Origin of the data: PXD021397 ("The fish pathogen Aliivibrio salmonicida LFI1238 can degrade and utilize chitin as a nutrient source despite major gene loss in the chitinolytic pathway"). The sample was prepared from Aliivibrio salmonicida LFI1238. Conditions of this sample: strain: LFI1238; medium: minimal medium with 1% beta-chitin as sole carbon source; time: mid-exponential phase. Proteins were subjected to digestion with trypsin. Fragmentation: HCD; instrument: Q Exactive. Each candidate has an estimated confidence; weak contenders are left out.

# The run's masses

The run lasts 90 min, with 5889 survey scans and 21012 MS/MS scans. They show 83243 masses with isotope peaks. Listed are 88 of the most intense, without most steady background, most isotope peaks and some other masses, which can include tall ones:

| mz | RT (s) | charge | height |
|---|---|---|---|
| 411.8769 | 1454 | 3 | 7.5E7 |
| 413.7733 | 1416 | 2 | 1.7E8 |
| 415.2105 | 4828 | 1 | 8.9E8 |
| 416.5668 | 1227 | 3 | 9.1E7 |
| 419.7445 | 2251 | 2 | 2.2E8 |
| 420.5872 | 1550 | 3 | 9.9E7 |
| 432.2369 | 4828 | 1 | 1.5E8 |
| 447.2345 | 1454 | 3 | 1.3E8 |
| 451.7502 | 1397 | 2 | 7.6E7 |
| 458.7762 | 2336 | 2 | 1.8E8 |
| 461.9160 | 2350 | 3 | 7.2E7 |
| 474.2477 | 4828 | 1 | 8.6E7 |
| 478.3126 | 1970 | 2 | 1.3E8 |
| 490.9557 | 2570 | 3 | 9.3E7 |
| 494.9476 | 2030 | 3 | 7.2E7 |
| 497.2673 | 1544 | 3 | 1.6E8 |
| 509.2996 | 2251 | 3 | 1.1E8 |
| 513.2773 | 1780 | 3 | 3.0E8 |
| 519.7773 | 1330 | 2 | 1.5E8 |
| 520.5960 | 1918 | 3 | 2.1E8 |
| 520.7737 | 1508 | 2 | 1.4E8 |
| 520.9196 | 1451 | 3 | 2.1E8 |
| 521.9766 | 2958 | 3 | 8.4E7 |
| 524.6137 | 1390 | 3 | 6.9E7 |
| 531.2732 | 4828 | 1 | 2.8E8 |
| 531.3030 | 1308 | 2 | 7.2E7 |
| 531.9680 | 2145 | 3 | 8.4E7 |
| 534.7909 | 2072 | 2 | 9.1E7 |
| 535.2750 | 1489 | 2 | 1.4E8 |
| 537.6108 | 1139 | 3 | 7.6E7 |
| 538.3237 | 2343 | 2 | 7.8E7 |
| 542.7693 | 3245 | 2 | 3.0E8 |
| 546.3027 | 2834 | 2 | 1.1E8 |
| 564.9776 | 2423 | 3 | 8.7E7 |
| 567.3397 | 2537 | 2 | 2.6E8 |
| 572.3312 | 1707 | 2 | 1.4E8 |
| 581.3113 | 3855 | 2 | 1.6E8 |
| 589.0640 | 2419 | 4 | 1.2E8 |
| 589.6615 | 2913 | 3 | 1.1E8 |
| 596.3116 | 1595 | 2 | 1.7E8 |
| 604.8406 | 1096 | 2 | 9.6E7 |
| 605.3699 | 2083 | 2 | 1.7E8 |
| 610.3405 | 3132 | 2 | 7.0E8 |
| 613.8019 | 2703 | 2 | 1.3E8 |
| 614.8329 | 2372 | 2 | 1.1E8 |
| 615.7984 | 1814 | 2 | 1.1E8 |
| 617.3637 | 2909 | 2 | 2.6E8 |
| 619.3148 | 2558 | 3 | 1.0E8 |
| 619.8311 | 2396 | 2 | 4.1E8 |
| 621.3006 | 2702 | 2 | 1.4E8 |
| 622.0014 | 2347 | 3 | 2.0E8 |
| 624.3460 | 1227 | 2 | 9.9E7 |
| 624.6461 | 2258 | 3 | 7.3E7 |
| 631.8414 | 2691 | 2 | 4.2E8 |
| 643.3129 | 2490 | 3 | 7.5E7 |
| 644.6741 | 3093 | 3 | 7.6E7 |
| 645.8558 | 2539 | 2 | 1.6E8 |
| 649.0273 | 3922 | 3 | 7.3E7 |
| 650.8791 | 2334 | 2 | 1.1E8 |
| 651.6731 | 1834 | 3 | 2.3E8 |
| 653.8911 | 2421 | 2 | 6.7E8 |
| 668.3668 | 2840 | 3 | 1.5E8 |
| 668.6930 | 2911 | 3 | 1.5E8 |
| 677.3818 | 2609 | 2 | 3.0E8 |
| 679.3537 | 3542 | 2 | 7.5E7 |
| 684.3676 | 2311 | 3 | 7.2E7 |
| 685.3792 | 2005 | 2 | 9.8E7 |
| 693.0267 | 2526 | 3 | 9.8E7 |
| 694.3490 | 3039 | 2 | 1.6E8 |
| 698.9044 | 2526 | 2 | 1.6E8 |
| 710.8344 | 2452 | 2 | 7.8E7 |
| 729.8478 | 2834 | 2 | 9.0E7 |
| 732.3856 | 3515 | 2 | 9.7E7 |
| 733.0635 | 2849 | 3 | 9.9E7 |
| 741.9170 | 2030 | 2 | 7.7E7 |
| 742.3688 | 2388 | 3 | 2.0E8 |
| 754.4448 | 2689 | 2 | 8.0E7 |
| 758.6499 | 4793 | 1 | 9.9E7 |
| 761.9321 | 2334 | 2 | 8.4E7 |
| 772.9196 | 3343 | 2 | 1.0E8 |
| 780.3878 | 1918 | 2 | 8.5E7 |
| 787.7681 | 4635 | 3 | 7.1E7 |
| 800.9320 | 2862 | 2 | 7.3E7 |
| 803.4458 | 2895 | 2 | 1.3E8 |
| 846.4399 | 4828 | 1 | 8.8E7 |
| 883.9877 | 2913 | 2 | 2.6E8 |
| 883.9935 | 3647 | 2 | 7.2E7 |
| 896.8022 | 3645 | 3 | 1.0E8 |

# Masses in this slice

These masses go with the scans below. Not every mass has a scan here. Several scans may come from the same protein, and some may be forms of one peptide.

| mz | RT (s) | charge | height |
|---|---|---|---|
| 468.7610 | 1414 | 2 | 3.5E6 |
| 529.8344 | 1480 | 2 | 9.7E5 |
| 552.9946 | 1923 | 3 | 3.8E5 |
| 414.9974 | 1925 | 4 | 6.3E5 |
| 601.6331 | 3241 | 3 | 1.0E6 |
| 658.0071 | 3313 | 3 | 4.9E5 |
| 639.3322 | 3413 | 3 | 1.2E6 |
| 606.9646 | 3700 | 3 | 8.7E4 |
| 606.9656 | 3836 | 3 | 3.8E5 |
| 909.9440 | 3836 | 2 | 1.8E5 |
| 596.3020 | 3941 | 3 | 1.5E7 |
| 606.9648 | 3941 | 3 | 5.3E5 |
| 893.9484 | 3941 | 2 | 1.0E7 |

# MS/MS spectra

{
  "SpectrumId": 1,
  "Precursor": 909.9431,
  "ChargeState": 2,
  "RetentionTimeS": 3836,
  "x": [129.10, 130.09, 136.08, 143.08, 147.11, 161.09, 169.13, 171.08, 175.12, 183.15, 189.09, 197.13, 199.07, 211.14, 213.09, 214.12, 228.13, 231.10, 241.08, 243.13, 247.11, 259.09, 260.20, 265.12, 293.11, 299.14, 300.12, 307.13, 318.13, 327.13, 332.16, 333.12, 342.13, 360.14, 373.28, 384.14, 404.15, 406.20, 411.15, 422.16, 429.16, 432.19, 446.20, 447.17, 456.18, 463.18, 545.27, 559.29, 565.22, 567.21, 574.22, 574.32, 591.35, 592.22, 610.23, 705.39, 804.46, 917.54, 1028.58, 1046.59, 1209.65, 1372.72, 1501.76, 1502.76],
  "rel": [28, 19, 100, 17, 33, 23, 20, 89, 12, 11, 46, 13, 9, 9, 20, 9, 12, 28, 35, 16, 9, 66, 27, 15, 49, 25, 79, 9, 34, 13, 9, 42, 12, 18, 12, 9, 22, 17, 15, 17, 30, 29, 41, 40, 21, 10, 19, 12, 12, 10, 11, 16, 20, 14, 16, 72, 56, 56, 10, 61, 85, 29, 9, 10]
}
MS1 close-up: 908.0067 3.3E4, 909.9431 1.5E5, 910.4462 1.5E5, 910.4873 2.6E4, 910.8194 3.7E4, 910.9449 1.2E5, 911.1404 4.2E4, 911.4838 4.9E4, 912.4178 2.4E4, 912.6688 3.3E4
Ranked matches:
- STEEYYELVNW(diox)LLK (confidence 0.90)
Protein: Thiol:disulfide interchange protein (dsbA, B6ENZ4)
Peak identities: 147.11 [y1]; 260.20 [y2]; 373.28 [y3]; 591.35 [y4]; 705.39 [y5]; 804.46 [y6]; 917.54 [y7]; 1046.59 [y8]; 1209.65 [y9]; 1372.72 [y10]; 1501.76 [y11]; 189.09 [b2]; 318.13 [b3]; 447.17 [b4]; 610.23 [b5]; 129.10 [y1-H2O]; 130.09 [y1-NH3]; 574.32 [y4-NH3]; 1028.58 [y8-H2O]; 171.08 [b2-H2O]; 300.12 [b3-H2O]; 429.16 [b4-H2O]; 592.22 [b5-H2O]; 161.09 [a2]; 213.09 [internal TE-H2O]; 214.12 [internal VN]; 231.10 [internal TE]; 241.08 [internal EE-H2O]; 243.13 [internal EL]; 259.09 [internal EE]; 265.12 [internal EY-CO]; 293.11 [internal EY]; 299.14 [internal YY-CO]; 327.13 [internal YY]; 332.16 [internal W(diox)L]; 333.12 [internal NW(diox)]; 342.13 [internal TEE-H2O]; 360.14 [internal TEE]; 404.15 [internal EEY-H2O]; 406.20 [internal YEL]; 422.16 [internal EEY]; 432.19 [internal VNW(diox)]; 446.20 [internal NW(diox)L]; 456.18 [internal EYY]; 545.27 [internal LVNW(diox)]; 559.29 [internal NW(diox)LL]; 136.08 [imm(Y)]; 1502.76 [y11 iso1]

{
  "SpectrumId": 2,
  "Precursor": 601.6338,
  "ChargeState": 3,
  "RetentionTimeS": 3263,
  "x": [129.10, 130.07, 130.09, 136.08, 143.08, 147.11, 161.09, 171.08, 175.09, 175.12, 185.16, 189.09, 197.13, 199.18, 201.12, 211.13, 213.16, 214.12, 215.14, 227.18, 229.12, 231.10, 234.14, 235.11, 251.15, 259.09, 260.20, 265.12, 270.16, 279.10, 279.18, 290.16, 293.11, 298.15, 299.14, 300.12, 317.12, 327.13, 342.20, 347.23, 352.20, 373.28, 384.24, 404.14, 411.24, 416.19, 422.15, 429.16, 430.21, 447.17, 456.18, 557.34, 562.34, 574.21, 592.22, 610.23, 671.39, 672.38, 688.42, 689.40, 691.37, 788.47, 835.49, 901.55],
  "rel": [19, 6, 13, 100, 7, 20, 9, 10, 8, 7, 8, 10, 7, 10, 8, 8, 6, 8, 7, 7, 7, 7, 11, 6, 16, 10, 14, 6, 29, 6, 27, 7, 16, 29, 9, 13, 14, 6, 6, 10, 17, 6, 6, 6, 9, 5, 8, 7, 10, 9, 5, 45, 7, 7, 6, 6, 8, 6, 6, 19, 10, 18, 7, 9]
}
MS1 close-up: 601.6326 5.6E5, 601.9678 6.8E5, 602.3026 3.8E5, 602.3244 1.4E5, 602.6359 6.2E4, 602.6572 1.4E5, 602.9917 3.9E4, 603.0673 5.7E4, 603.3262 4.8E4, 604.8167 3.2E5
Compared with scan 1, this peptide measures about 15.99 Da lighter. Recurring here: scan 1's b2, b4, b5, y1, y2 and y3. Shifted by that mass: that scan's y5 to 689.40, y6 to 788.47, y7 to 901.55.
Ranked matches:
- STEEYYELVNW(ox)LLK (confidence 0.75)
Protein: Thiol:disulfide interchange protein (dsbA, B6ENZ4), if the peptide is right
Peak identities: 147.11 [y1]; 260.20 [y2]; 373.28 [y3]; 689.40 [y5]; 788.47 [y6]; 901.55 [y7]; 189.09 [b2]; 447.17 [b4]; 610.23 [b5]; 129.10 [y1-H2O]; 130.09 [y1-NH3]; 557.34 [y4-H2O]; 171.08 [b2-H2O]; 300.12 [b3-H2O]; 429.16 [b4-H2O]; 592.22 [b5-H2O]; 161.09 [a2]; 342.20 [internal ELV]; 404.14 [internal EEY-H2O]; 416.19 [internal VNW(ox)]; 422.15 [internal EEY]; 430.21 [internal NW(ox)L]; 456.18 [internal EYY]; 136.08 [imm(Y)]

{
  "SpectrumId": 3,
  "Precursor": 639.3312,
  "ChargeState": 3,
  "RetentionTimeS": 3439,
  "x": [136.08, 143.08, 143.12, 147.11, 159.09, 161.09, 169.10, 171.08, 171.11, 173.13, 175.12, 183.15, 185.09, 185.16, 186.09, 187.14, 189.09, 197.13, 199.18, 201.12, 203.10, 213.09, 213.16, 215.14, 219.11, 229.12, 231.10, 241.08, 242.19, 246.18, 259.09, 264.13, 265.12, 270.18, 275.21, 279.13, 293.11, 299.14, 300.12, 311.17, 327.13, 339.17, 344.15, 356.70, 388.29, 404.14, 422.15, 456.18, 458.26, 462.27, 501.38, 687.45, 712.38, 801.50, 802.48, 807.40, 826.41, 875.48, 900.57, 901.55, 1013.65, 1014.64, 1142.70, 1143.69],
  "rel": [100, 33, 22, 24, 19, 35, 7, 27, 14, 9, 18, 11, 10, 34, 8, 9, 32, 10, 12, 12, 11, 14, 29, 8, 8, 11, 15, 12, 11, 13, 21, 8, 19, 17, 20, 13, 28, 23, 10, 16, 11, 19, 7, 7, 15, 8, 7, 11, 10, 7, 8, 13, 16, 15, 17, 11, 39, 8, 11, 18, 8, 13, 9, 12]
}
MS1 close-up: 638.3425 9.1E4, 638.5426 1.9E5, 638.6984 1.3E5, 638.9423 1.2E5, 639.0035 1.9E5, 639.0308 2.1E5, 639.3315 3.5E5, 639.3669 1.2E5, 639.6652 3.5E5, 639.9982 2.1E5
Ranked matches:
- STEEYYELVNWLLKK with an M+1 precursor (confidence 0.80)
- STEEYYELVN(deam)WLLKK (confidence 0.05)
The 1 Da shift has two readings: isotope or deamidation.
Protein: Thiol:disulfide interchange protein (dsbA, B6ENZ4)
Peak identities, assuming the first: 147.11 [y1]; 275.21 [y2]; 388.29 [y3]; 501.38 [y4]; 687.45 [y5]; 801.50 [y6]; 900.57 [y7]; 1013.65 [y8]; 1142.70 [y9]; 189.09 [b2]; 171.08 [b2-H2O]; 300.12 [b3-H2O]; 161.09 [a2]; 404.14 [internal EEY-H2O]; 422.15 [internal EEY]; 456.18 [internal EYY]; 136.08 [imm(Y)]; 159.09 [imm(W)]

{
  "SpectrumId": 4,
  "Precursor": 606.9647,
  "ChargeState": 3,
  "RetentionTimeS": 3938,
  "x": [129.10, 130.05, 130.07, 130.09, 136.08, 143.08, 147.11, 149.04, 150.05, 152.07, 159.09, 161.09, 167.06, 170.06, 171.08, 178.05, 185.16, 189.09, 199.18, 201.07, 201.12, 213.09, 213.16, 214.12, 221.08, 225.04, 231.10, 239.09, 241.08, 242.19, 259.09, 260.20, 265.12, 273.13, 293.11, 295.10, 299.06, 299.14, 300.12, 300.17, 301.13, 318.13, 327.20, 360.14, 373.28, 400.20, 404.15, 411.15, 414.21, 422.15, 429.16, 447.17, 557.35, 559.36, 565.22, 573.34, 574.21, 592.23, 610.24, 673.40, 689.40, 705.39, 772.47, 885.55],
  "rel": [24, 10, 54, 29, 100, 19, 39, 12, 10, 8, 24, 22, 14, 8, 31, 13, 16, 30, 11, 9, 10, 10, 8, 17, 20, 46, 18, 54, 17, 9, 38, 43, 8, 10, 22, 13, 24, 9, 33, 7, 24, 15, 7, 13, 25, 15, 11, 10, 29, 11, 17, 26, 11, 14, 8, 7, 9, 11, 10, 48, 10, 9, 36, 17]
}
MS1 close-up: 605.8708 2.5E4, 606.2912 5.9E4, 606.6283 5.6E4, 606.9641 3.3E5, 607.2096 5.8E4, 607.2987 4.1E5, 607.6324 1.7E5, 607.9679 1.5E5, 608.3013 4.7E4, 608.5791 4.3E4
Ranked matches: no confident match

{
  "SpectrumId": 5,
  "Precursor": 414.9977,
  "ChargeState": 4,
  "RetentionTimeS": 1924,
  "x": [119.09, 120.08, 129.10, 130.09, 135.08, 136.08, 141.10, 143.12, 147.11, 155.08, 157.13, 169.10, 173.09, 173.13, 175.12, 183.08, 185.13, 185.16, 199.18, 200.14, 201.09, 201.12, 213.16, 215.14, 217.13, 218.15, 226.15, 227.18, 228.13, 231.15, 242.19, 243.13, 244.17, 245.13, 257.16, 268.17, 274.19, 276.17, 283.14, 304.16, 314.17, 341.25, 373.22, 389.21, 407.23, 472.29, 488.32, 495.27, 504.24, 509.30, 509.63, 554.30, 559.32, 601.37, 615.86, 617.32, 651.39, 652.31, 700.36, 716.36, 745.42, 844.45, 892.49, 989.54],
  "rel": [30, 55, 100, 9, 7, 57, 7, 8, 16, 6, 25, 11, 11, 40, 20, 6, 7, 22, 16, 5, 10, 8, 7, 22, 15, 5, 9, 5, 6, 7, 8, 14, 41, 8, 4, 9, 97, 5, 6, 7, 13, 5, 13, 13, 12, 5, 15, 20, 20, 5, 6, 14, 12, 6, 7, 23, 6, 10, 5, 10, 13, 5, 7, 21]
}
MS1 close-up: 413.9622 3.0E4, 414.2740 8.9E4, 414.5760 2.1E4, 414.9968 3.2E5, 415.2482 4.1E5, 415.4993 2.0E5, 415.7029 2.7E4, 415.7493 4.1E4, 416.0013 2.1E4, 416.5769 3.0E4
Ranked matches:
- IEAIIKPFKLDDVR (confidence 0.99)
Protein: Nitrogen regulatory protein P-II (glnB, B6EJW1)
Peak identities: 175.12 [y1]; 274.19 [y2]; 389.21 [y3]; 504.24 [y4]; 617.32 [y5]; 745.42 [y6]; 892.49 [y7]; 989.54 [y8]; 495.27 [y8++]; 559.32 [y9++]; 615.86 [y10++]; 472.29 [y12+++]; 243.13 [b2]; 314.17 [b3]; 257.16 [y2-NH3]; 215.14 [a2]; 373.22 [internal KPF]; 716.36 [internal PFKLDD]; 120.08 [imm(F)]

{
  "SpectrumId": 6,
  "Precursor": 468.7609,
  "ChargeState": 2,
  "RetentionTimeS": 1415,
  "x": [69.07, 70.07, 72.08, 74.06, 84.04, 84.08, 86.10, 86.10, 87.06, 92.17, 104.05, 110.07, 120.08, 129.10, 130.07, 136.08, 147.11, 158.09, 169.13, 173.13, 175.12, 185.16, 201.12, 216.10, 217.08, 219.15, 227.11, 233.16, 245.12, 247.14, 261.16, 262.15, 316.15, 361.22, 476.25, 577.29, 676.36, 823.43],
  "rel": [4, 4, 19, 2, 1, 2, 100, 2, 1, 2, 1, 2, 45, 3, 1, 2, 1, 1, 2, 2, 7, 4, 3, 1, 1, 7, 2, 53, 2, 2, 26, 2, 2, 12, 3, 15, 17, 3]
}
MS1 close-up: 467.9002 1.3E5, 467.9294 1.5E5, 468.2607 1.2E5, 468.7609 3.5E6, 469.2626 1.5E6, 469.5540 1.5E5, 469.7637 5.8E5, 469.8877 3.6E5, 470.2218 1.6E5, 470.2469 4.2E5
Ranked matches:
- IFVTDVSR (confidence 0.99)
Protein: Nitrogen regulatory protein P-II (glnB, B6EJW1)
Peak identities: 175.12 [y1]; 262.15 [y2]; 361.22 [y3]; 476.25 [y4]; 577.29 [y5]; 676.36 [y6]; 823.43 [y7]; 261.16 [b2]; 158.09 [y1-NH3]; 245.12 [y2-NH3]; 233.16 [a2]; 173.13 [internal VT-CO]; 201.12 [internal VT]; 217.08 [internal TD]; 219.15 [internal FV-CO]; 247.14 [internal FV]; 316.15 [internal VTD]; 72.08 [imm(V)]; 74.06 [imm(T)]; 86.10 [imm(L/I)]; 120.08 [imm(F)]

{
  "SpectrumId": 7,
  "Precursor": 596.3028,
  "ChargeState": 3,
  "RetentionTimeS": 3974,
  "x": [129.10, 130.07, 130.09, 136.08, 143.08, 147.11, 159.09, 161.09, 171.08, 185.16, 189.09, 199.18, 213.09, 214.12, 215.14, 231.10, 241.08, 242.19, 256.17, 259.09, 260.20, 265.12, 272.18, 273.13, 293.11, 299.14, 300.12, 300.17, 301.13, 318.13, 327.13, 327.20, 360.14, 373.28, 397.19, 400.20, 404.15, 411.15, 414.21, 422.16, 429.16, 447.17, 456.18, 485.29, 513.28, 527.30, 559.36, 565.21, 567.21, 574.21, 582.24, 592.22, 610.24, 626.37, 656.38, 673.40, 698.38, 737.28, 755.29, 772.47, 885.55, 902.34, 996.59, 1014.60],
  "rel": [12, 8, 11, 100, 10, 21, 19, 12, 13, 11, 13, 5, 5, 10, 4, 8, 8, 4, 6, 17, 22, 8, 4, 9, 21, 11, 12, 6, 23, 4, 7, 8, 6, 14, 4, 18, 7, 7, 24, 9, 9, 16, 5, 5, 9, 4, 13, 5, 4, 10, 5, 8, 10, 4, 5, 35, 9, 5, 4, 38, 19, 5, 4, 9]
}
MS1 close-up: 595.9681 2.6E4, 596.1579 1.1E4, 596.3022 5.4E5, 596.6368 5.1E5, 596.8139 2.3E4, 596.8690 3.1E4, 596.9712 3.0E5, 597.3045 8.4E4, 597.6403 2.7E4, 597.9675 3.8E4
Compared with scan 1, this peptide measures about 31.99 Da lighter. Shared peaks include that scan's b2, b3, b4, b5, y1, y2 and y3. Moved by the same mass: that scan's y4 to 559.36, y5 to 673.40, y6 to 772.47, y7 to 885.55, y8 to 1014.60.
Ranked matches:
- STEEYYELVNWLLK (confidence 0.99)
Protein: Thiol:disulfide interchange protein (dsbA, B6ENZ4)
Peak identities: 147.11 [y1]; 260.20 [y2]; 373.28 [y3]; 559.36 [y4]; 673.40 [y5]; 772.47 [y6]; 885.55 [y7]; 1014.60 [y8]; 189.09 [b2]; 318.13 [b3]; 447.17 [b4]; 610.24 [b5]; 902.34 [b7]; 129.10 [y1-H2O]; 130.09 [y1-NH3]; 242.19 [y2-H2O]; 656.38 [y5-NH3]; 996.59 [y8-H2O]; 171.08 [b2-H2O]; 300.12 [b3-H2O]; 429.16 [b4-H2O]; 592.22 [b5-H2O]; 755.29 [b6-H2O]; 161.09 [a2]; 582.24 [a5]; 213.09 [internal TE-H2O]; 214.12 [internal VN]; 231.10 [internal TE]; 241.08 [internal EE-H2O]; 259.09 [internal EE]; 265.12 [internal EY-CO]; 272.18 [internal WL-CO]; 273.13 [internal NW-CO]; 293.11 [internal EY]; 299.14 [internal YY-CO]; 300.17 [internal WL]; 301.13 [internal NW]; 327.13 [internal YY]; 327.20 [internal LVN]; 360.14 [internal TEE]; 400.20 [internal VNW]; 404.15 [internal EEY-H2O]; 414.21 [internal NWL]; 422.16 [internal EEY]; 456.18 [internal EYY]; 513.28 [internal LVNW]; 527.30 [internal NWLL]; 136.08 [imm(Y)]; 159.09 [imm(W)]

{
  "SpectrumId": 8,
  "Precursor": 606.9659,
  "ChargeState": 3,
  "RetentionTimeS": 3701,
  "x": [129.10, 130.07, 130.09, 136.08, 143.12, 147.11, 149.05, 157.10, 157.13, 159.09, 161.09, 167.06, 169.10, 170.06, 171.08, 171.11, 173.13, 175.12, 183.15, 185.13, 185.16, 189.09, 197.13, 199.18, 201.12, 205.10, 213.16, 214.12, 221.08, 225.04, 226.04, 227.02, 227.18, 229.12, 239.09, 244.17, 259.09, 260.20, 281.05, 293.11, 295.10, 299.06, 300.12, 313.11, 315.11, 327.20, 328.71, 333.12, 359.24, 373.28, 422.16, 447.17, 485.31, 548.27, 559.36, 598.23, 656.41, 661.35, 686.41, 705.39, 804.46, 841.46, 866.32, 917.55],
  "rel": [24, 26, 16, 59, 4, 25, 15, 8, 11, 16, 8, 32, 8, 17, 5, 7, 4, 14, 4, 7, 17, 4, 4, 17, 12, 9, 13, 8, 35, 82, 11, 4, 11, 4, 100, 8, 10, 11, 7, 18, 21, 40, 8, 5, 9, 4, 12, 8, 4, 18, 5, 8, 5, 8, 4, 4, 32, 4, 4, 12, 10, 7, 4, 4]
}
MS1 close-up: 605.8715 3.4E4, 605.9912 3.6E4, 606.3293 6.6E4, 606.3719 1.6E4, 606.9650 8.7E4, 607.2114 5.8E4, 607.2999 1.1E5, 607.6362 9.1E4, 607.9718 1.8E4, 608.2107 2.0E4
Same neutral mass as scan 1, in a different charge state, but 2 min earlier. Shared peaks include that scan's b2, b4, y1, y2, y3, y5, y6 and y7.
Ranked matches:
- STEEYYELVNW(diox)LLK (confidence 0.80)
Protein: Thiol:disulfide interchange protein (dsbA, B6ENZ4), if the peptide is right
Peak identities: 147.11 [y1]; 260.20 [y2]; 373.28 [y3]; 705.39 [y5]; 804.46 [y6]; 917.55 [y7]; 189.09 [b2]; 447.17 [b4]; 129.10 [y1-H2O]; 130.09 [y1-NH3]; 171.08 [b2-H2O]; 300.12 [b3-H2O]; 161.09 [a2]; 327.20 [internal LVN]; 422.16 [internal EEY]; 136.08 [imm(Y)]; 159.09 [imm(W)]

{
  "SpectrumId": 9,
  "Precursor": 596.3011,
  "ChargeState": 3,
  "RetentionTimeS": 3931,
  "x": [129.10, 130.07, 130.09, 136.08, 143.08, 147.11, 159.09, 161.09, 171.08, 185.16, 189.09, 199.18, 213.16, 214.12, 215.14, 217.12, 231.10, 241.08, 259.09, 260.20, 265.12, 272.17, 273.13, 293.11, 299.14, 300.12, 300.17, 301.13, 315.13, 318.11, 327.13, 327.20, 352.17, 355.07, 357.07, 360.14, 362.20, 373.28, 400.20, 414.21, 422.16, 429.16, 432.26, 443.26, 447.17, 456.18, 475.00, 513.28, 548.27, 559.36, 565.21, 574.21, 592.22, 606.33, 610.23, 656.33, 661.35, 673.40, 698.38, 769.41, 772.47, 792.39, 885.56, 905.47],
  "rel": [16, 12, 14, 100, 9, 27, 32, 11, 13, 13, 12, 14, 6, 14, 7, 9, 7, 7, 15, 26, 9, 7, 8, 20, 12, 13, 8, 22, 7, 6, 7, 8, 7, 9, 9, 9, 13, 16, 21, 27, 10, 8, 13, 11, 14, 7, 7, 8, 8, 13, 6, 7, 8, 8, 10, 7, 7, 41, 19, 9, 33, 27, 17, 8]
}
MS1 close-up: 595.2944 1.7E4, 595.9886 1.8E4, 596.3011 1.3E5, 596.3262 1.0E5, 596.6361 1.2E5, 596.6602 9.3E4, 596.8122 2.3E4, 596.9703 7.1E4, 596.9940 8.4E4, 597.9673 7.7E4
Same precursor as scan 7. Shared peaks include that scan's b5, y1, y2, y3, y4, y5, y6 and y7.
Ranked matches:
- STEEYYELVNWLLK (confidence 0.99)
Protein: Thiol:disulfide interchange protein (dsbA, B6ENZ4)
Peak identities: 147.11 [y1]; 260.20 [y2]; 373.28 [y3]; 559.36 [y4]; 673.40 [y5]; 772.47 [y6]; 885.56 [y7]; 189.09 [b2]; 447.17 [b4]; 610.23 [b5]; 129.10 [y1-H2O]; 130.09 [y1-NH3]; 171.08 [b2-H2O]; 300.12 [b3-H2O]; 429.16 [b4-H2O]; 592.22 [b5-H2O]; 161.09 [a2]; 185.16 [internal LV-CO]; 213.16 [internal LV]; 214.12 [internal VN]; 231.10 [internal TE]; 241.08 [internal EE-H2O]; 259.09 [internal EE]; 265.12 [internal EY-CO]; 272.17 [internal WL-CO]; 273.13 [internal NW-CO]; 293.11 [internal EY]; 299.14 [internal YY-CO]; 300.17 [internal WL]; 301.13 [internal NW]; 327.13 [internal YY]; 327.20 [internal LVN]; 360.14 [internal TEE]; 400.20 [internal VNW]; 414.21 [internal NWL]; 422.16 [internal EEY]; 456.18 [internal EYY]; 513.28 [internal LVNW]; 136.08 [imm(Y)]; 159.09 [imm(W)]

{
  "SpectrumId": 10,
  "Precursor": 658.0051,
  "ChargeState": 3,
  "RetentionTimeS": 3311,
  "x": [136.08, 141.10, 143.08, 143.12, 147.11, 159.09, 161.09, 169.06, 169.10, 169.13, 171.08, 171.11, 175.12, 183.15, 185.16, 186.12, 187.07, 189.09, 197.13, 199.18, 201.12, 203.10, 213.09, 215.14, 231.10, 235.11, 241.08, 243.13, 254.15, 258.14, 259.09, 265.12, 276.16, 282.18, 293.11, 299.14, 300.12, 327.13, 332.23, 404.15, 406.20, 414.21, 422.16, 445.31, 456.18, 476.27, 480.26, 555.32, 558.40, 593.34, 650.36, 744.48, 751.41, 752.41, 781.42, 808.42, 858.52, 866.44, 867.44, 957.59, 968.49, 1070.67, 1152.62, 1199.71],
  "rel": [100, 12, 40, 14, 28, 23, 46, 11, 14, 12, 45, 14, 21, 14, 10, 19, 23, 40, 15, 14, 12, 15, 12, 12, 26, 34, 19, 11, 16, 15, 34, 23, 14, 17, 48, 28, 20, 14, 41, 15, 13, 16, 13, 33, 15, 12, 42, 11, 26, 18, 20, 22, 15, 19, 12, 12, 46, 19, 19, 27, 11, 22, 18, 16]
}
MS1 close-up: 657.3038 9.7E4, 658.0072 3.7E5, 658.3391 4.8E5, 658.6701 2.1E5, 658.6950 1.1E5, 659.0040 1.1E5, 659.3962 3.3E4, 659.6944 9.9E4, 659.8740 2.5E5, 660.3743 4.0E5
Relative to scan 7, this peptide measures about 185.11 Da heavier. Recurring here: that scan's b2 and y1. Shifted by that mass: scan 7's y2 to 445.31 (y3 here), y3 to 558.40 (y4 here), y4 to 744.48 (y5 here), y5 to 858.52 (y6 here), y6 to 957.59 (y7 here).
Ranked matches:
- STEEYYELVNWLLK(cam)K (confidence 0.85)
Protein: Thiol:disulfide interchange protein (dsbA, B6ENZ4)
Peak identities: 147.11 [y1]; 332.23 [y2]; 445.31 [y3]; 558.40 [y4]; 744.48 [y5]; 858.52 [y6]; 957.59 [y7]; 1070.67 [y8]; 1199.71 [y9]; 189.09 [b2]; 171.08 [b2-H2O]; 300.12 [b3-H2O]; 161.09 [a2]; 404.15 [internal EEY-H2O]; 406.20 [internal YEL]; 414.21 [internal NWL]; 422.16 [internal EEY]; 456.18 [internal EYY]; 136.08 [imm(Y)]; 159.09 [imm(W)]

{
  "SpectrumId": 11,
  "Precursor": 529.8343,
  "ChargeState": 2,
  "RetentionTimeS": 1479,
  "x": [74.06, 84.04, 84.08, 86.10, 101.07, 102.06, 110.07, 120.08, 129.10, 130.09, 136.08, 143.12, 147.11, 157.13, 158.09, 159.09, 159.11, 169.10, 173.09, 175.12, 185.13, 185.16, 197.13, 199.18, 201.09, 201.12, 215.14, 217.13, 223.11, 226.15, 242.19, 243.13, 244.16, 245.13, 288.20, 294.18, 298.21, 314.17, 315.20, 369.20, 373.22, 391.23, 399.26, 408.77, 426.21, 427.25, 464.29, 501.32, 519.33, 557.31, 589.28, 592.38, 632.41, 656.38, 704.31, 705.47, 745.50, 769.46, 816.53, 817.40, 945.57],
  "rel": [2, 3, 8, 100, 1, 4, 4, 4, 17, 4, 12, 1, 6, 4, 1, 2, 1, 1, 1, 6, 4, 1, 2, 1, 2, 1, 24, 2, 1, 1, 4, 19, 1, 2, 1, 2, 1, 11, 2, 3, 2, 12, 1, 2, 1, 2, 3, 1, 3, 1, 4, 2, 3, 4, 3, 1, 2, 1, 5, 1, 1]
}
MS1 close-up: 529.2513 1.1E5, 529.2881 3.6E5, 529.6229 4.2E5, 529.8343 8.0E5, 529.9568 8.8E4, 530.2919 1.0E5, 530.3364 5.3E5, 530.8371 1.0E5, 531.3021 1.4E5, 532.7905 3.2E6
Compared with scan 5, the neutral mass is about 598.31 Da lighter. Shared peaks include that scan's b2 and b3. Shifted by that mass: that scan's y6 to 147.11 (y1 here), y7 to 294.18 (y2 here), y8 to 391.23 (y3 here).
Ranked matches:
- IEAIIKPFK (confidence 0.99)
Protein: Nitrogen regulatory protein P-II (glnB, B6EJW1)
Peak identities: 147.11 [y1]; 294.18 [y2]; 391.23 [y3]; 519.33 [y4]; 632.41 [y5]; 745.50 [y6]; 816.53 [y7]; 408.77 [y7++]; 945.57 [y8]; 243.13 [b2]; 314.17 [b3]; 427.25 [b4]; 129.10 [y1-H2O]; 130.09 [y1-NH3]; 373.22 [y3-H2O]; 501.32 [y4-H2O]; 464.29 [y8-H2O++]; 215.14 [a2]; 399.26 [a4]; 157.13 [internal AI-CO]; 173.09 [internal EA-CO]; 185.13 [internal AI]; 201.09 [internal EA]; 217.13 [internal PF-CO]; 242.19 [internal IK]; 245.13 [internal PF]; 298.21 [internal AII]; 84.04 [imm(E-H2O)]; 84.08 [imm(K-NH3)]; 86.10 [imm(L/I)]; 102.06 [imm(E)]; 120.08 [imm(F)]
Likely co-fragmented peptide: KPM(ox)ALVILDGYGHR/3 at m/z 529.29, with 175.12 [y1]; 226.15 [b2]; 369.20 [y3]; 557.31 [b5]; 589.28 [y5]; 656.38 [b6]; 704.31 [y6]; 769.46 [b7]; 817.40 [y7]

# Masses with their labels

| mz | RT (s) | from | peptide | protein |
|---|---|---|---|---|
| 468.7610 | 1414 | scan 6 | IFVTDVSR | glnB |
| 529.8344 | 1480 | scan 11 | IEAIIKPFK | glnB |
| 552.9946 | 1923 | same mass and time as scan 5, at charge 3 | IEAIIKPFKLDDVR | glnB |
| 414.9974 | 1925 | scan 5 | IEAIIKPFKLDDVR | glnB |
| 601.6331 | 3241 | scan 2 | STEEYYELVNW(ox)LLK (uncertain) | dsbA, if the peptide is right |
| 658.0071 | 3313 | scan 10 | STEEYYELVNWLLK(cam)K | dsbA |
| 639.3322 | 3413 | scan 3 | STEEYYELVNWLLKK with an M+1 precursor (uncertain) | dsbA |
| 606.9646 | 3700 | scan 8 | STEEYYELVNW(diox)LLK (uncertain) | dsbA, if the peptide is right |
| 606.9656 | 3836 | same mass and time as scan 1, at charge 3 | STEEYYELVNW(diox)LLK | dsbA |
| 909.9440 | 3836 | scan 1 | STEEYYELVNW(diox)LLK | dsbA |
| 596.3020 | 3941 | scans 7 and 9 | STEEYYELVNWLLK | dsbA |
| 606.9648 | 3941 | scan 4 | unassigned | - |
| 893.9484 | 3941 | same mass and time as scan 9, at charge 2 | STEEYYELVNWLLK | dsbA |

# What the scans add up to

- Scans 1, 3, 7, 9 and 10: 2 peptides of Thiol:disulfide interchange protein (dsbA, B6ENZ4). These scans cover residues 193-207 of its 207 residues. Scans 2 and 8 may belong here too.
- Scans 5, 6 and 11: 3 peptides of Nitrogen regulatory protein P-II (glnB, B6EJW1). These scans cover residues 4-17 and 91-98 of its 112 residues.